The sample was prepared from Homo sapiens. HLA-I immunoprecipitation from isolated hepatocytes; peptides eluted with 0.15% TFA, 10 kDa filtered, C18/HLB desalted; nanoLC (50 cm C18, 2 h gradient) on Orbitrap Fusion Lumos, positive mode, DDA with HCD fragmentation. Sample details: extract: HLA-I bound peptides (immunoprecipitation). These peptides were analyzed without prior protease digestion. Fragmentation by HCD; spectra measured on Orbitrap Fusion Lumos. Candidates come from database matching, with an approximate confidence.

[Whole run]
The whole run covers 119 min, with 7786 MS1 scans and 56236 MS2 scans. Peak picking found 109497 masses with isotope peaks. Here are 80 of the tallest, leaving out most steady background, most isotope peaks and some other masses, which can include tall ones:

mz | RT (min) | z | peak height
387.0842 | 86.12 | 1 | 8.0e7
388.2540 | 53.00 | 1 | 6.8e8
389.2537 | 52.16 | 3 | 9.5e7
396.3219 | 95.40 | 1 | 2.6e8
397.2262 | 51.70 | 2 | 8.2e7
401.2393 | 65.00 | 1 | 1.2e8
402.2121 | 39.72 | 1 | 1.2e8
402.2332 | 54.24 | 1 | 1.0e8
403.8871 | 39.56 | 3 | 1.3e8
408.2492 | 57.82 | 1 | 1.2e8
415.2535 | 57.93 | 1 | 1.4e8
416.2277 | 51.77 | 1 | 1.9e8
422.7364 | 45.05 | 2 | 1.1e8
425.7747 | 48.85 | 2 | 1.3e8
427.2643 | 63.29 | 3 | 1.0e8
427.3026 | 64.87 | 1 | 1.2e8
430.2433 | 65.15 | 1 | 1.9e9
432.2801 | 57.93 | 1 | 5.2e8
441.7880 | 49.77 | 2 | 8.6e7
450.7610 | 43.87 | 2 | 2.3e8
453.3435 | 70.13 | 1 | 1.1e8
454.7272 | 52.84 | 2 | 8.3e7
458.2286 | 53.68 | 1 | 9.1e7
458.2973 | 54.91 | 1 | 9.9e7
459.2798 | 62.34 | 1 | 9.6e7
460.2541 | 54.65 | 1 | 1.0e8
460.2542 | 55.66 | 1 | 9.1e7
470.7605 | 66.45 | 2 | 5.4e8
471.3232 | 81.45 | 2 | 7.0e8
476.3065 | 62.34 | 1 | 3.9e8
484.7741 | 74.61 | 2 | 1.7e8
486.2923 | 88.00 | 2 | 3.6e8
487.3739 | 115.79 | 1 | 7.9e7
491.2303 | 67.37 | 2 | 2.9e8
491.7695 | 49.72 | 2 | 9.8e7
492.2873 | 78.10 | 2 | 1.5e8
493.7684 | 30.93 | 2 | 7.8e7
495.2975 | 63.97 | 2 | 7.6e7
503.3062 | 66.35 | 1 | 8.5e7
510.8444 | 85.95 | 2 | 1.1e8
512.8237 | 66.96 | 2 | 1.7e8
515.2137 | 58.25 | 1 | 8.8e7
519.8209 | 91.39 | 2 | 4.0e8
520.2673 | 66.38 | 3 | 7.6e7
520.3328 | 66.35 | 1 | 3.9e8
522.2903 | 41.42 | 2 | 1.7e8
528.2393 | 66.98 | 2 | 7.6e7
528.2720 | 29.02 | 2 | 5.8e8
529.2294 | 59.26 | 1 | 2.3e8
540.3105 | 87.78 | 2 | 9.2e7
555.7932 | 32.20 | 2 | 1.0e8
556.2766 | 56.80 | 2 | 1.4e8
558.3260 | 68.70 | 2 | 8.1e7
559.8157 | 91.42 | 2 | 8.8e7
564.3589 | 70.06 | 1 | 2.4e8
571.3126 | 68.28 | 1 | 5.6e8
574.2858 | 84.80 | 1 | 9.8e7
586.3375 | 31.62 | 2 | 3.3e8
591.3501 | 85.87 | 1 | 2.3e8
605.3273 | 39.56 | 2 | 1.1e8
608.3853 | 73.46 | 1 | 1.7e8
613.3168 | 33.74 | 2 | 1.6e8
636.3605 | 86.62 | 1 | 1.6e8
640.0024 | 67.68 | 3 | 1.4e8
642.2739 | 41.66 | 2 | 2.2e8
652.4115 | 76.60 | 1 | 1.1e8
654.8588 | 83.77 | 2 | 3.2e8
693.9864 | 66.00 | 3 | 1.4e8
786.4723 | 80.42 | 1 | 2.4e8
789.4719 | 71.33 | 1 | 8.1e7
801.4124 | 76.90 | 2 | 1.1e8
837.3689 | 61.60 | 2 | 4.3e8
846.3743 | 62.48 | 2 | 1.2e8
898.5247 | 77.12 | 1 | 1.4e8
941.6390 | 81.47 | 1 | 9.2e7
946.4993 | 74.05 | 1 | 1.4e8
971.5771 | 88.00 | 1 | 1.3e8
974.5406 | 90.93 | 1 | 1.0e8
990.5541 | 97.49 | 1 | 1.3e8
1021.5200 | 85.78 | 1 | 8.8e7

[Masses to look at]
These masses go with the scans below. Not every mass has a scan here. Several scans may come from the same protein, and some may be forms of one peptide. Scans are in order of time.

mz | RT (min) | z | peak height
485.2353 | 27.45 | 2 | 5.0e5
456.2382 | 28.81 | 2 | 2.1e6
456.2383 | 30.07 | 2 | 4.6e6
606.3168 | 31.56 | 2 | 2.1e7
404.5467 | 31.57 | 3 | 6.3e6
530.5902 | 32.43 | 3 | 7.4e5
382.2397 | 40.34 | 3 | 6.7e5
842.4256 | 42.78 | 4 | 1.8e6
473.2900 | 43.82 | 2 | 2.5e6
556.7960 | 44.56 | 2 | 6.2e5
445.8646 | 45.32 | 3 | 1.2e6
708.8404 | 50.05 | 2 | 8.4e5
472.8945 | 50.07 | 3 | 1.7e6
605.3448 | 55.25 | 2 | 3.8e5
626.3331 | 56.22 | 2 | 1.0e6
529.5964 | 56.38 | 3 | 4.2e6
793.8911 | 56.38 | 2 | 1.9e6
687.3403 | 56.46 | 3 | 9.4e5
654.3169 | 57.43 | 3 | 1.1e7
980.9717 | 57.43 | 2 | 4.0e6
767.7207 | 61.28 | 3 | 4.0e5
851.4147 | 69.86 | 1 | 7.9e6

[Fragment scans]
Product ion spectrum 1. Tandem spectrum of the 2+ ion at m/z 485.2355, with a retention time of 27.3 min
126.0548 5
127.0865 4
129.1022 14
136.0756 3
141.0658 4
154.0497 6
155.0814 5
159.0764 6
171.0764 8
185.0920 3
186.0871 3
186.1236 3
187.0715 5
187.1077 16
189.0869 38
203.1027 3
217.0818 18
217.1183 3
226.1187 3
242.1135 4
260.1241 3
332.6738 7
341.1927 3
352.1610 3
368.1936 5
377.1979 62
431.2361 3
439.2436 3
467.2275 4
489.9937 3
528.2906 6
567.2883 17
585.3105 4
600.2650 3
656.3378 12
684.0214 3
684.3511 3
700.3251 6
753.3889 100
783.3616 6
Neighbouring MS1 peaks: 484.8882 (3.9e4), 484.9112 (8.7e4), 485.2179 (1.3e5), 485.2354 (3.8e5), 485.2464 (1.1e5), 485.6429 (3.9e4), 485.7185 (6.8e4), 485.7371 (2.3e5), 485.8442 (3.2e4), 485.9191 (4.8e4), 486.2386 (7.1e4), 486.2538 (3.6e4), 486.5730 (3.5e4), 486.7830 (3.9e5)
Possible peptides:
1. SEPSRPEPA | likely
Source protein: Thiosulfate sulfurtransferase (TST, Q16762), if the peptide is right
Peak annotations: {"753.3889": "y7", "377.1979": "y7++", "189.0869": "a2", "217.0818": "b2", "567.2883": "internal-PSRPE", "187.1077": "y2", "656.3378": "y6", "783.3616": "b7", "368.1936": "y7-H2O++", "341.1927": "internal-PSR", "185.0920": "internal-PS"}

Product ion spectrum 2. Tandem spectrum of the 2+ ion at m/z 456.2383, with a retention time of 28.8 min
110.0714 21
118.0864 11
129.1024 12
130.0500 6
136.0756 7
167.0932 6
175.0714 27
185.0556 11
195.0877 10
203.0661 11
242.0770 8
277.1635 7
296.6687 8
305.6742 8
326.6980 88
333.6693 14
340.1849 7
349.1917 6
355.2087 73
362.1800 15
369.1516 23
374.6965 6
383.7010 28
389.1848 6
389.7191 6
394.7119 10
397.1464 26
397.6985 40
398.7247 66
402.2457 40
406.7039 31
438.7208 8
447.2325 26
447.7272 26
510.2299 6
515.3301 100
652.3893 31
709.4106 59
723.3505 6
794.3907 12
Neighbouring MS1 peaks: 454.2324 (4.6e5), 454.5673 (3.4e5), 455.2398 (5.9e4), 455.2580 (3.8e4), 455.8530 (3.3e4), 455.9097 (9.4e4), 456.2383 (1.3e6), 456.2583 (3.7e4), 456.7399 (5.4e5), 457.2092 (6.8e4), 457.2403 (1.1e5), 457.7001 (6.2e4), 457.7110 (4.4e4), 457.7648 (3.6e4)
Possible peptides:
1. DSGHIRGAV | confident
Source protein: Thiosulfate sulfurtransferase (TST, Q16762)
Peak annotations: {"515.3301": "y5", "326.6980": "y6++", "355.2087": "y7++", "398.7247": "y8++", "709.4106": "y7", "402.2457": "y4", "397.6985": "b8++", "652.3893": "y6", "175.0714": "a2", "447.7272": "precursor-NH3++", "397.1464": "b4", "447.2325": "precursor-H2O++", "369.1516": "a4", "110.0714": "immonium H", "362.1800": "b7++", "333.6693": "b6++", "794.3907": "b8", "118.0864": "y1", "185.0556": "b2-H2O", "203.0661": "b2", "195.0877": "internal-GH", "242.0770": "b3-H2O", "389.1848": "b8-NH3++", "167.0932": "internal-GH-CO", "510.2299": "b5", "389.7191": "y8-H2O++", "723.3505": "b7"}

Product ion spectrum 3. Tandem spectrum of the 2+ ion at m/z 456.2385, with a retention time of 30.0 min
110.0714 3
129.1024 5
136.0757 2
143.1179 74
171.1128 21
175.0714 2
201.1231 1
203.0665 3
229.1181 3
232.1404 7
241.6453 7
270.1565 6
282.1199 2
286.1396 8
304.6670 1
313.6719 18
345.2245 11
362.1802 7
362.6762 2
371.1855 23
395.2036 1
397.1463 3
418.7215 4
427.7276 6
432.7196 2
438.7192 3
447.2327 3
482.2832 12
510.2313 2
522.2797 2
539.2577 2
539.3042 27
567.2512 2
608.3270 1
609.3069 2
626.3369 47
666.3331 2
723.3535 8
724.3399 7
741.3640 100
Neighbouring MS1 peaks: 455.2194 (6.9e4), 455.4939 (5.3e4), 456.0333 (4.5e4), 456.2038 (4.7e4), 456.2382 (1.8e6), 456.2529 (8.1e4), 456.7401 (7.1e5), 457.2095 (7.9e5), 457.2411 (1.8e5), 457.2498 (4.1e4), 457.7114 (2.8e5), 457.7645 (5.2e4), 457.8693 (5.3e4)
Possible peptides:
1. GLDSGHIRG | confident
Source protein: Thiosulfate sulfurtransferase (TST, Q16762)
Peak annotations: {"741.3640": "y7", "143.1179": "a2", "626.3369": "y6", "539.3042": "y5", "371.1855": "y7++", "171.1128": "b2", "313.6719": "y6++", "482.2832": "y4", "345.2245": "y3", "286.1396": "b3", "723.3535": "y7-H2O", "232.1404": "y2", "241.6453": "y4++", "724.3399": "y7-NH3", "362.1802": "y7-H2O++", "427.7276": "y8++", "270.1565": "y5++", "418.7215": "b8++", "110.0714": "immonium H", "229.1181": "internal-LD", "447.2327": "precursor-H2O++", "397.1463": "internal-DSGH", "203.0665": "internal-DS", "539.2577": "a6", "567.2512": "b6", "282.1199": "internal-SGH", "522.2797": "y5-NH3", "175.0714": "internal-DS-CO", "609.3069": "y6-NH3", "362.6762": "y7-NH3++", "304.6670": "y6-H2O++", "201.1231": "internal-LD-CO", "395.2036": "internal-SGHI", "608.3270": "y6-H2O"}

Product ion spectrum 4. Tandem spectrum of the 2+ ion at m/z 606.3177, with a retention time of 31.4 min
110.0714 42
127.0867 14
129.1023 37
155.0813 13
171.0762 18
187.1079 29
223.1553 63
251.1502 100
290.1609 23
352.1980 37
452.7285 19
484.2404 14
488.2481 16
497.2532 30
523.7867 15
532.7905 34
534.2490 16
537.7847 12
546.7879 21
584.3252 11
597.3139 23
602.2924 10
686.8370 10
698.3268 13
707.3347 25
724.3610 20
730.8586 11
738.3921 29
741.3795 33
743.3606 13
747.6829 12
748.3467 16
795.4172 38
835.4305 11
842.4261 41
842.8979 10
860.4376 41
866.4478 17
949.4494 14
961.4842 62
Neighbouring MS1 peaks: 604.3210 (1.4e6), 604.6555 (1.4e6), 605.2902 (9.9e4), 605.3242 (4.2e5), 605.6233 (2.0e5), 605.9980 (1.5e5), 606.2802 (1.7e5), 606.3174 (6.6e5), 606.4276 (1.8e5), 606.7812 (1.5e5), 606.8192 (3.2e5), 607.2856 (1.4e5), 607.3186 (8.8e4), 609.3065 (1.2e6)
Possible peptides:
1. HLTPEEKSAVT | confident
Source protein: Hemoglobin subunit beta (HBB, P68871) (or a close relative)
Peak annotations: {"251.1502": "b2", "223.1553": "a2", "961.4842": "y9", "110.0714": "immonium H", "860.4376": "y8", "842.4261": "y8-H2O", "352.1980": "b3", "497.2532": "b9++", "707.3347": "b6", "597.3139": "precursor-H2O++", "546.7879": "b10++", "452.7285": "b8-H2O++", "488.2481": "b9-H2O++", "484.2404": "internal-PEEK", "537.7847": "y10++", "835.4305": "b7"}

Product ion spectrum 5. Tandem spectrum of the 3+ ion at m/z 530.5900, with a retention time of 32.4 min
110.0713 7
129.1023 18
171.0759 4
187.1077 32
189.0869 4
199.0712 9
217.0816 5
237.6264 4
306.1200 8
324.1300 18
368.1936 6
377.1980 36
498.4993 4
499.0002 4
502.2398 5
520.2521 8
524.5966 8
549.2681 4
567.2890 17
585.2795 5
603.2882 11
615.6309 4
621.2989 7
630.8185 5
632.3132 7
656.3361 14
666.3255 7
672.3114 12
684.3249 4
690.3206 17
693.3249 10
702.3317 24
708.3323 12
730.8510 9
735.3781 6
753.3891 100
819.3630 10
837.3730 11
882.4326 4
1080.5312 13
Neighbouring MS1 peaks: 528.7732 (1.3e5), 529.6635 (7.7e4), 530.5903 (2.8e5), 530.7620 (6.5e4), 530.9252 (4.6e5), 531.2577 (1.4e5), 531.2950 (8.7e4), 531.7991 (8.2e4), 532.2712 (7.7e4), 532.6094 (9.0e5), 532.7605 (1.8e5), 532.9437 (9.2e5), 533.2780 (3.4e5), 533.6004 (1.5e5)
Possible peptides:
1. EGHPVTSEPSRPEPA | confident
Source protein: Thiosulfate sulfurtransferase (TST, Q16762)
Peak annotations: {"753.3891": "y7", "377.1980": "y7++", "187.1077": "y2", "702.3317": "b13++", "324.1300": "b3", "690.3206": "b7-H2O", "567.2890": "internal-PSRPE", "656.3361": "y6", "708.3323": "b7", "837.3730": "b8", "603.2882": "b6-H2O", "693.3249": "b13-H2O++", "819.3630": "b8-H2O", "199.0712": "internal-SE-H2O", "306.1200": "b3-H2O", "520.2521": "b5", "621.2989": "b6", "110.0713": "immonium H", "735.3781": "y7-H2O", "368.1936": "y7-H2O++", "502.2398": "b5-H2O", "217.0816": "internal-SE", "171.0759": "internal-TS-H2O", "882.4326": "y8", "189.0869": "internal-TS"}

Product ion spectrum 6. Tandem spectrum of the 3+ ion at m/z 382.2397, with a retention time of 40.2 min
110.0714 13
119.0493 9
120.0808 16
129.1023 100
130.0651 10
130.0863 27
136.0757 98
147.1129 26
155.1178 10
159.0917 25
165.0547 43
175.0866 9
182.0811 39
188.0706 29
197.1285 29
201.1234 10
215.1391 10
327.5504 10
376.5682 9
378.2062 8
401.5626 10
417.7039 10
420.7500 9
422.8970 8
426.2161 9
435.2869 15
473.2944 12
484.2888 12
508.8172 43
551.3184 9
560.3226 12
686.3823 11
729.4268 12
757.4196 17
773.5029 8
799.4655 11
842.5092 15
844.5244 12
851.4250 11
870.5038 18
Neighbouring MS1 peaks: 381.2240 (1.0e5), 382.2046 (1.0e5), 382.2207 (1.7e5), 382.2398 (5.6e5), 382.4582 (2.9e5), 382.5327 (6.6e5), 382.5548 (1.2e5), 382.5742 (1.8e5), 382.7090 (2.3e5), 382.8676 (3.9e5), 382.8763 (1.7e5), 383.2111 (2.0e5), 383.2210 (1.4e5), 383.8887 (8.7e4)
Possible peptides:
1. KATLDRSLLK | probable
Source protein: Thiosulfate sulfurtransferase (TST, Q16762)
Peak annotations: {"129.1023": "y1-H2O", "508.8172": "y9++", "130.0863": "y1-NH3", "147.1129": "y1", "844.5244": "y7", "473.2944": "y8++", "376.5682": "precursor-NH3+++", "378.2062": "b7-NH3++"}

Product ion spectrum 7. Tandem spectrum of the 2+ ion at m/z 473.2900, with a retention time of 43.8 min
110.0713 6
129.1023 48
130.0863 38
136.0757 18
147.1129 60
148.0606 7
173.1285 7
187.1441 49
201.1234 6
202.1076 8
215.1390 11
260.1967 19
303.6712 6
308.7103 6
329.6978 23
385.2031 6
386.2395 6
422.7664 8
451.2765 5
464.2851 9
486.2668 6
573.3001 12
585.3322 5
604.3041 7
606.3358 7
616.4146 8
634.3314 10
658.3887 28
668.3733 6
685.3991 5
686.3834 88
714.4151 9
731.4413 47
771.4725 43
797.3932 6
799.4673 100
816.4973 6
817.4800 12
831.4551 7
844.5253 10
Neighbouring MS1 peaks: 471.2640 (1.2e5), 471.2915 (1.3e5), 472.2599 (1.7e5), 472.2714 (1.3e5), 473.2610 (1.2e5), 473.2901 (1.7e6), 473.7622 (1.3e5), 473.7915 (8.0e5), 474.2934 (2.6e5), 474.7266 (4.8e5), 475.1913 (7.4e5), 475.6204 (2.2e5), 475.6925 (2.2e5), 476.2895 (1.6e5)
Possible peptides:
1. TLDRSLLK | confident
Source protein: Thiosulfate sulfurtransferase (TST, Q16762)
Peak annotations: {"799.4673": "b7", "686.3834": "b6", "147.1129": "y1", "187.1441": "a2", "129.1023": "y1-H2O", "731.4413": "y6", "771.4725": "a7", "130.0863": "y1-NH3", "658.3887": "a6", "260.1967": "y2", "573.3001": "b5", "215.1390": "b2", "844.5253": "y7", "714.4151": "y6-NH3", "464.2851": "precursor-H2O++", "616.4146": "y5", "422.7664": "y7++", "173.1285": "internal-SL-CO", "486.2668": "b4", "668.3733": "b6-H2O", "201.1234": "internal-SL", "308.7103": "y5++"}

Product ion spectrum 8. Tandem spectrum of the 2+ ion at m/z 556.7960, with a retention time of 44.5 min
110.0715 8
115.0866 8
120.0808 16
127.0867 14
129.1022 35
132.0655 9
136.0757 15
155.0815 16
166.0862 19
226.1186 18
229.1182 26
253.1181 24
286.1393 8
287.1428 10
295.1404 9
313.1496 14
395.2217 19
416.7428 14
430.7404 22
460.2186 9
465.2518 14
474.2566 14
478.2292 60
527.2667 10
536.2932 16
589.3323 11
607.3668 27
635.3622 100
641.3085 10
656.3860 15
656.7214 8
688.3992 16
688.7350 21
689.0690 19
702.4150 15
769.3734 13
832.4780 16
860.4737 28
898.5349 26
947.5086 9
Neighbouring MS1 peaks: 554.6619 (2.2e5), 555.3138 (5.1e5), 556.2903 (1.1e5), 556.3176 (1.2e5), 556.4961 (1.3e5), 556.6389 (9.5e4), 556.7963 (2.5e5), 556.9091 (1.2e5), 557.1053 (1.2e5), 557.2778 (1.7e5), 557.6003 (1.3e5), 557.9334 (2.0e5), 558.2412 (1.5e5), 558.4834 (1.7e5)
Possible peptides:
1. LERHVPGASF | confident
Source protein: Thiosulfate sulfurtransferase (TST, Q16762)
Peak annotations: {"635.3622": "b5", "478.2292": "y5", "860.4737": "b8", "607.3668": "a5", "253.1181": "y2", "430.7404": "b8++", "395.2217": "b7++", "166.0862": "y1", "226.1186": "internal-PGA", "120.0808": "immonium F", "536.2932": "b4", "155.0815": "internal-PG", "832.4780": "a8", "474.2566": "b9++", "465.2518": "b9-H2O++", "127.0867": "internal-PG-CO", "313.1496": "internal-PGAS", "460.2186": "y5-H2O", "947.5086": "b9", "110.0715": "immonium H"}
Looks chimeric with: ANRGQNQPVLNITNK, 3+, precursor 556.30. Ions: b5 527.2667, y5 589.3323, b6 641.3085, y6 702.4150, b7 769.3734, y8 898.5349

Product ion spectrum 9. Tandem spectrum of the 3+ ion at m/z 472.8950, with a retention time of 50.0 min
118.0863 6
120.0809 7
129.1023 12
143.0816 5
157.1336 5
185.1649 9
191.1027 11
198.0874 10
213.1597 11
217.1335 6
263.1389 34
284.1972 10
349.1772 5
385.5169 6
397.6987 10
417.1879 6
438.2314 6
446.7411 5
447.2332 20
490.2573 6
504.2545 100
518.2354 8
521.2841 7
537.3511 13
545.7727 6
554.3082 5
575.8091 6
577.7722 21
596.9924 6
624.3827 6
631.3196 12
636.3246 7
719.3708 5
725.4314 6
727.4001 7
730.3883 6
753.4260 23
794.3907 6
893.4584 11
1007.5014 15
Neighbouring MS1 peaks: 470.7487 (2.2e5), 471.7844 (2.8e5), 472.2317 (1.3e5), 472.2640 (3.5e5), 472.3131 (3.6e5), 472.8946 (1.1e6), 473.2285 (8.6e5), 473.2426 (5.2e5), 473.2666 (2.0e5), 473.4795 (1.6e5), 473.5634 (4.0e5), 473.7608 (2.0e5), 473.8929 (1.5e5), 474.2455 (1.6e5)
Possible peptides:
1. DSGHIRGAVNM[Oxidation]PF | probable
Source protein: Thiosulfate sulfurtransferase (TST, Q16762)
Peak annotations: {"504.2545": "b10++", "263.1389": "y2", "577.7722": "b11++", "447.2332": "b9++", "1007.5014": "b10", "893.4584": "b9", "397.6987": "b8++", "120.0809": "immonium F", "438.2314": "b9-H2O++", "794.3907": "b8"}
Looks chimeric with: GSAVITHNF, 2+, precursor 473.24. Ions: y3 417.1879, y4 518.2354, y5 631.3196, y6 730.3883

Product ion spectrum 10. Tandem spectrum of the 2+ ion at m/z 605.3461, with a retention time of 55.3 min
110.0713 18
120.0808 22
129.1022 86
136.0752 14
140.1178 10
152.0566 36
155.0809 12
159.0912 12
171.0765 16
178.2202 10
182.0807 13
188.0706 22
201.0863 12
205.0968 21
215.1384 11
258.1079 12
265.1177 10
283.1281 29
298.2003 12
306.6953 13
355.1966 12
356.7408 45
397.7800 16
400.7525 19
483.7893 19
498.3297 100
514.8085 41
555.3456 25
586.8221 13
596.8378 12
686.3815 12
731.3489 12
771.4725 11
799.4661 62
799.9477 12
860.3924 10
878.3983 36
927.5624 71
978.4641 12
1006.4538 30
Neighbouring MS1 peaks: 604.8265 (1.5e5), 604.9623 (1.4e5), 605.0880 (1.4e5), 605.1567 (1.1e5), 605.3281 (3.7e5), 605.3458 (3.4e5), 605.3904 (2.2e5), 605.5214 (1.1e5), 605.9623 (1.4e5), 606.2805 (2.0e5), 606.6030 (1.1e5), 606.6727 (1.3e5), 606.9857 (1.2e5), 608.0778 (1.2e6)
Relative to scan 7, the neutral mass is about 264.11 Da heavier. Recurring here: scan 7's b2, b6 and b7.
Possible peptides:
1. TLDRSLLKTY | confident
Source protein: Thiosulfate sulfurtransferase (TST, Q16762)
Peak annotations: {"927.5624": "b8", "799.4661": "b7", "514.8085": "b9++", "283.1281": "y2", "136.0752": "immonium Y", "182.0807": "y1", "686.3815": "b6", "215.1384": "b2", "771.4725": "a7", "265.1177": "y2-H2O"}

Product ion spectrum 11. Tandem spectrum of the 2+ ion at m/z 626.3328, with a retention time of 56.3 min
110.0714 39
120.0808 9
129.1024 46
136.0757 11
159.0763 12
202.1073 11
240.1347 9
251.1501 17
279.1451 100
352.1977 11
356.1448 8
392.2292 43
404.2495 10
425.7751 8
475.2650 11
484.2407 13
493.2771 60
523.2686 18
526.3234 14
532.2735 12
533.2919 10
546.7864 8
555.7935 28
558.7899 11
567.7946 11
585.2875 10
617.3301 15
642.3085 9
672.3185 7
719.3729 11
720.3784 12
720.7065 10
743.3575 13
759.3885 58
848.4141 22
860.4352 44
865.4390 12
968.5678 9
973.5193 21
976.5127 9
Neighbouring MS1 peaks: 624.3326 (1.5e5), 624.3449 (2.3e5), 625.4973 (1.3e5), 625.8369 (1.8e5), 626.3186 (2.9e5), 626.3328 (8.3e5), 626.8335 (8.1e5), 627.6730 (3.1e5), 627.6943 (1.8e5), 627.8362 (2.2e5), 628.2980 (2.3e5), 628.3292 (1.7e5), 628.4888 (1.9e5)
Possible peptides:
1. [Acetyl]-VHLTPEEKSAV | confident
Source protein: Hemoglobin subunit beta (HBB, P68871) (or a close relative)
Peak annotations: {"279.1451": "b2", "493.2771": "b4", "759.3885": "y7", "860.4352": "y8", "392.2292": "b3", "110.0714": "immonium H", "555.7935": "y10++", "848.4141": "b7", "973.5193": "y9", "523.2686": "b9-H2O++", "251.1501": "a2", "617.3301": "precursor-H2O++", "484.2407": "internal-PEEK", "159.0763": "internal-SA", "532.2735": "b9++", "567.7946": "b10++", "475.2650": "b4-H2O", "719.3729": "b6", "558.7899": "b10-H2O++", "352.1977": "internal-HLT", "404.2495": "y4", "533.2919": "y5", "642.3085": "internal-PEEKSA", "976.5127": "b8", "356.1448": "internal-PEE", "546.7864": "y10-H2O++"}

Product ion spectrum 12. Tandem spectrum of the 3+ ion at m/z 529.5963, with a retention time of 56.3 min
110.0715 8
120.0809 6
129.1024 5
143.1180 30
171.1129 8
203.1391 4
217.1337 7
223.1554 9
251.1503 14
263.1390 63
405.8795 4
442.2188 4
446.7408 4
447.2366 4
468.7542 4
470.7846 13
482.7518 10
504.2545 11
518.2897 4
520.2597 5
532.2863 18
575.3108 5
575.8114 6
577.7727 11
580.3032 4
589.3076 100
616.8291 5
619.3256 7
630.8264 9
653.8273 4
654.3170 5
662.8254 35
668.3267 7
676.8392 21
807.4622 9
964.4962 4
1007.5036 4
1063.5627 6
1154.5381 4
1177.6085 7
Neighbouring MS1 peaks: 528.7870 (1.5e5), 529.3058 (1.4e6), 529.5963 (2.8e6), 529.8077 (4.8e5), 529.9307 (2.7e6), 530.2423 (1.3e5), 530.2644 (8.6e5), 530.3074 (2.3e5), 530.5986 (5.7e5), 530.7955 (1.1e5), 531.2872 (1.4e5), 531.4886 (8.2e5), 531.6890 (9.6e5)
Compared with scan 9, the neutral mass is about 170.10 Da heavier. Shared peaks include that scan's y2. Moved by the same mass, divided by the ion's charge: that scan's b8 to 964.4962 (b10 here), b8++ to 482.7518 (b10++ here), b9 to 1063.5627 (b11 here), b9++ to 532.2863 (b11++ here), b10 to 1177.6085 (b12 here).
Possible peptides:
1. GLDSGHIRGAVNM[Oxidation]PF | probable
Source protein: Thiosulfate sulfurtransferase (TST, Q16762)
Peak annotations: {"589.3076": "b12++", "263.1390": "y2", "662.8254": "b13++", "143.1180": "a2", "532.2863": "b11++", "251.1503": "internal-HI", "482.7518": "b10++", "223.1554": "internal-HI-CO", "171.1129": "b2", "110.0715": "immonium H", "1177.6085": "b12", "120.0809": "immonium F", "1063.5627": "b11", "654.3170": "b13-NH3++", "964.4962": "b10", "447.2366": "b9++", "580.3032": "b12-H2O++"}

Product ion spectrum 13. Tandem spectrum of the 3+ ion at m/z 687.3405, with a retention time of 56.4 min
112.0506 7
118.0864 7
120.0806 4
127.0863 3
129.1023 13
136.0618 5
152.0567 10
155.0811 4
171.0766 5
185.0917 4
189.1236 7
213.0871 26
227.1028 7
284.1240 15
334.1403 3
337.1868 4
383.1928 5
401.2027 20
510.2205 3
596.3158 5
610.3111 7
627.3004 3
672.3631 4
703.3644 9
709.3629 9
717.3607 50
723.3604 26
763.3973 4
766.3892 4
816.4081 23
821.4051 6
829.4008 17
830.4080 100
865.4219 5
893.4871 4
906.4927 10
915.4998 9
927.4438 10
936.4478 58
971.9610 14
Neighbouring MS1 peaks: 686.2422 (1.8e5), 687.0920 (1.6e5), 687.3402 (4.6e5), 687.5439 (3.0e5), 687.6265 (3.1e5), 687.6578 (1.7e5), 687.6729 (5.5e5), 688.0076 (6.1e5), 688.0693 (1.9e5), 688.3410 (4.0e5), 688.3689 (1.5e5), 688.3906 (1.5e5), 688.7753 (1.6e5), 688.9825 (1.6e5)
Possible peptides:
1. VDSRSQGRFLGTEPEPDAV | possible
Source protein: Thiosulfate sulfurtransferase (TST, Q16762), if the peptide is right
Peak annotations: {"830.4080": "b15++", "936.4478": "b17++", "717.3607": "b13++", "213.0871": "internal-PD", "401.2027": "y4", "284.1240": "b3-H2O", "971.9610": "b18++", "927.4438": "b17-H2O++", "189.1236": "y2", "227.1028": "internal-EP", "118.0864": "y1", "821.4051": "b15-H2O++", "383.1928": "y4-H2O", "185.0917": "internal-PD-CO", "120.0806": "immonium F", "627.3004": "y6", "510.2205": "internal-PEPDA"}

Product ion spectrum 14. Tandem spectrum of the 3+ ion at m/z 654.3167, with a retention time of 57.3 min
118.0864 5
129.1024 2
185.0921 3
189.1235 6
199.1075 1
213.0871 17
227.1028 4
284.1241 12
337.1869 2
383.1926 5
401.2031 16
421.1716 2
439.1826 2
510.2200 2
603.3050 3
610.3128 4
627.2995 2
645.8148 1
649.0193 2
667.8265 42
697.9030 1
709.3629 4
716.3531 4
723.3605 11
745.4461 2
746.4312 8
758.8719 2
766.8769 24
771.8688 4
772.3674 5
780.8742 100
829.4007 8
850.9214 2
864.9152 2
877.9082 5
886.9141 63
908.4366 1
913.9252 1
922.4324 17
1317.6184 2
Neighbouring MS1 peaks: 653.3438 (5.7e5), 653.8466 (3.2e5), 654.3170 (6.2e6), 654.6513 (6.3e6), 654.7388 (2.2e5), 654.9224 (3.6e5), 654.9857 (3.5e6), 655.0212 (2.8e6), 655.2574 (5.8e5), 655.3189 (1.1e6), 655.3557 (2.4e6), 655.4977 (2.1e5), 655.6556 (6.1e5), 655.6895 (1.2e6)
Possible peptides:
1. DSRSQGRFLGTEPEPDAV | probable
Source protein: Thiosulfate sulfurtransferase (TST, Q16762)
Peak annotations: {"780.8742": "b14++", "886.9141": "b16++", "667.8265": "b12++", "213.0871": "internal-PD", "922.4324": "b17++", "401.2031": "y4", "284.1241": "internal-PDA", "829.4007": "b15++", "189.1235": "y2", "118.0864": "y1", "877.9082": "b16-H2O++", "383.1926": "y4-H2O", "772.3674": "b14-NH3++", "716.3531": "b13++", "227.1028": "internal-EP", "771.8688": "b14-H2O++", "603.3050": "b11++", "185.0921": "internal-PD-CO", "439.1826": "internal-PEPD", "1317.6184": "b12-NH3", "510.2200": "internal-PEPDA", "627.2995": "y6", "913.9252": "b17-NH3++", "199.1075": "internal-EP-CO"}

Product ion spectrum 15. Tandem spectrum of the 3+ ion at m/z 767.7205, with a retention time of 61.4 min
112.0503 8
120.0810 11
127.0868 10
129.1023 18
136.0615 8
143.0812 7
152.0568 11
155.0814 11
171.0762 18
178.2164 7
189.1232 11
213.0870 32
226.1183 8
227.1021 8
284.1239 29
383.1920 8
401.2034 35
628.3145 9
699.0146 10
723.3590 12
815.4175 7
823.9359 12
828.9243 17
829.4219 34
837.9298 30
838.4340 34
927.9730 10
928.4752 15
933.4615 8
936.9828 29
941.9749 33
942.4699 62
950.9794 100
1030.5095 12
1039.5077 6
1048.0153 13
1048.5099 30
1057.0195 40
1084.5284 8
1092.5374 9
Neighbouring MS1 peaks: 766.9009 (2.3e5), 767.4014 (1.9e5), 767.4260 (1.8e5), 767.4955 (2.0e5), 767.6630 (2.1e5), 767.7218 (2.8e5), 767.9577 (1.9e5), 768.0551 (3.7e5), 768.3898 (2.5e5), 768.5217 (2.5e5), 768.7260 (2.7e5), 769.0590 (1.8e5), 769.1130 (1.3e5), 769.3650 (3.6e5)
Relative to scan 14, this peptide measures about 340.21 Da heavier. Shared peaks include that scan's y2 and y4. Moved by the same mass, divided by the ion's charge: that scan's b12++ to 837.9298 (b15++ here), b14++ to 950.9794 (b17++ here), b16++ to 1057.0195 (b19++ here), b17++ to 1092.5374 (b20++ here).
Possible peptides:
1. QLVDSRSQGRFLGTEPEPDAV | probable
Source protein: Thiosulfate sulfurtransferase (TST, Q16762)
Peak annotations: {"950.9794": "b17++", "942.4699": "b17-NH3++", "1057.0195": "b19++", "401.2034": "y4", "829.4219": "b15-NH3++", "838.4340": "b15++ isotope", "941.9749": "b17-H2O++", "213.0870": "internal-PD", "837.9298": "b15++", "1048.5099": "b19-NH3++", "284.1239": "internal-PDA", "828.9243": "b15-H2O++", "1048.0153": "b19-H2O++", "1030.5095": "y19++", "120.0810": "immonium F", "189.1232": "y2", "1092.5374": "b20++", "383.1920": "y4-H2O", "227.1021": "internal-EP"}

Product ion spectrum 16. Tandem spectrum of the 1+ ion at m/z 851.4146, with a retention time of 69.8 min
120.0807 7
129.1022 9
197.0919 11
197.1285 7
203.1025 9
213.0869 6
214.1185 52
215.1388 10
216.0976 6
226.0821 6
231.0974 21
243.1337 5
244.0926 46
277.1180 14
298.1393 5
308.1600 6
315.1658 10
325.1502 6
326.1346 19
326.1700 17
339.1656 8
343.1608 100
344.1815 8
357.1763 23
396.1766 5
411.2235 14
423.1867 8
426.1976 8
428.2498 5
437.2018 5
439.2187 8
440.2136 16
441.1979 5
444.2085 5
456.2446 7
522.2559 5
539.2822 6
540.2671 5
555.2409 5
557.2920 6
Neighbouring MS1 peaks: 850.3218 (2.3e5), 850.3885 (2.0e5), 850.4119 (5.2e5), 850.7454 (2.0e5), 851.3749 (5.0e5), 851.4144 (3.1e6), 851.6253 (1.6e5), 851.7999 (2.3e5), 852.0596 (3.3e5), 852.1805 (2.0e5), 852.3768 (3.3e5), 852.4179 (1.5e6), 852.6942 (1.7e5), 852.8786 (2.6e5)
Possible peptides:
1. VNELTEF | likely
Peak annotations: {"343.1608": "b3", "214.1185": "b2", "357.1763": "internal-NEL", "326.1700": "internal-ELT-H2O", "277.1180": "y2-H2O", "315.1658": "a3", "439.2187": "b4-NH3", "344.1815": "internal-ELT", "339.1656": "internal-NEL-H2O", "456.2446": "b4", "120.0807": "immonium F", "539.2822": "b5-H2O", "557.2920": "b5", "428.2498": "a4", "540.2671": "b5-NH3", "396.1766": "y3"}

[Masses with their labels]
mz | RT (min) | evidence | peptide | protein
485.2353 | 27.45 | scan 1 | SEPSRPEPA (uncertain) | TST, if the peptide is right
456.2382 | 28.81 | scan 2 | DSGHIRGAV | TST
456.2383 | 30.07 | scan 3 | GLDSGHIRG | TST
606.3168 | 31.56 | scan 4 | HLTPEEKSAVT | HBB (or a close relative)
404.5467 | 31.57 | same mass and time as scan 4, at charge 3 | HLTPEEKSAVT | HBB (or a close relative)
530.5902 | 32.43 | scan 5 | EGHPVTSEPSRPEPA | TST
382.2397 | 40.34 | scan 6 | KATLDRSLLK | TST
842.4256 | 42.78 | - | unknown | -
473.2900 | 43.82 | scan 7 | TLDRSLLK | TST
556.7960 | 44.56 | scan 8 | LERHVPGASF | TST
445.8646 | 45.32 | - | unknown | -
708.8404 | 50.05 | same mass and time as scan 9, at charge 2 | DSGHIRGAVNM[Oxidation]PF | TST
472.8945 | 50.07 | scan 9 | DSGHIRGAVNM[Oxidation]PF | TST
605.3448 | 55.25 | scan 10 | TLDRSLLKTY | TST
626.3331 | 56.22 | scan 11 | [Acetyl]-VHLTPEEKSAV | HBB (or a close relative)
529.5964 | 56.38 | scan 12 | GLDSGHIRGAVNM[Oxidation]PF | TST
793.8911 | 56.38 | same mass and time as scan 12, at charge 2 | GLDSGHIRGAVNM[Oxidation]PF | TST
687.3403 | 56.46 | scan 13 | VDSRSQGRFLGTEPEPDAV (uncertain) | TST, if the peptide is right
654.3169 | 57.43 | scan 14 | DSRSQGRFLGTEPEPDAV | TST
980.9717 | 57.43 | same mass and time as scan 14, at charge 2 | DSRSQGRFLGTEPEPDAV | TST
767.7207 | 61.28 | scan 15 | QLVDSRSQGRFLGTEPEPDAV | TST
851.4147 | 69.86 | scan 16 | VNELTEF (uncertain) | -

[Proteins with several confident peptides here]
- Scans 2, 3, 5, 6, 7, 8, 9, 10, 12, 14 and 15: 11 peptides of Thiosulfate sulfurtransferase (TST, Q16762). These scans cover residues 49-58, 137-151, 154-165 and 178-213 of its 297 residues. Scans 1 and 13 may belong here too.
- Scans 4 and 11: 2 peptides of Hemoglobin subunit beta (HBB, P68871). These scans cover residues 2-13 of its 147 residues.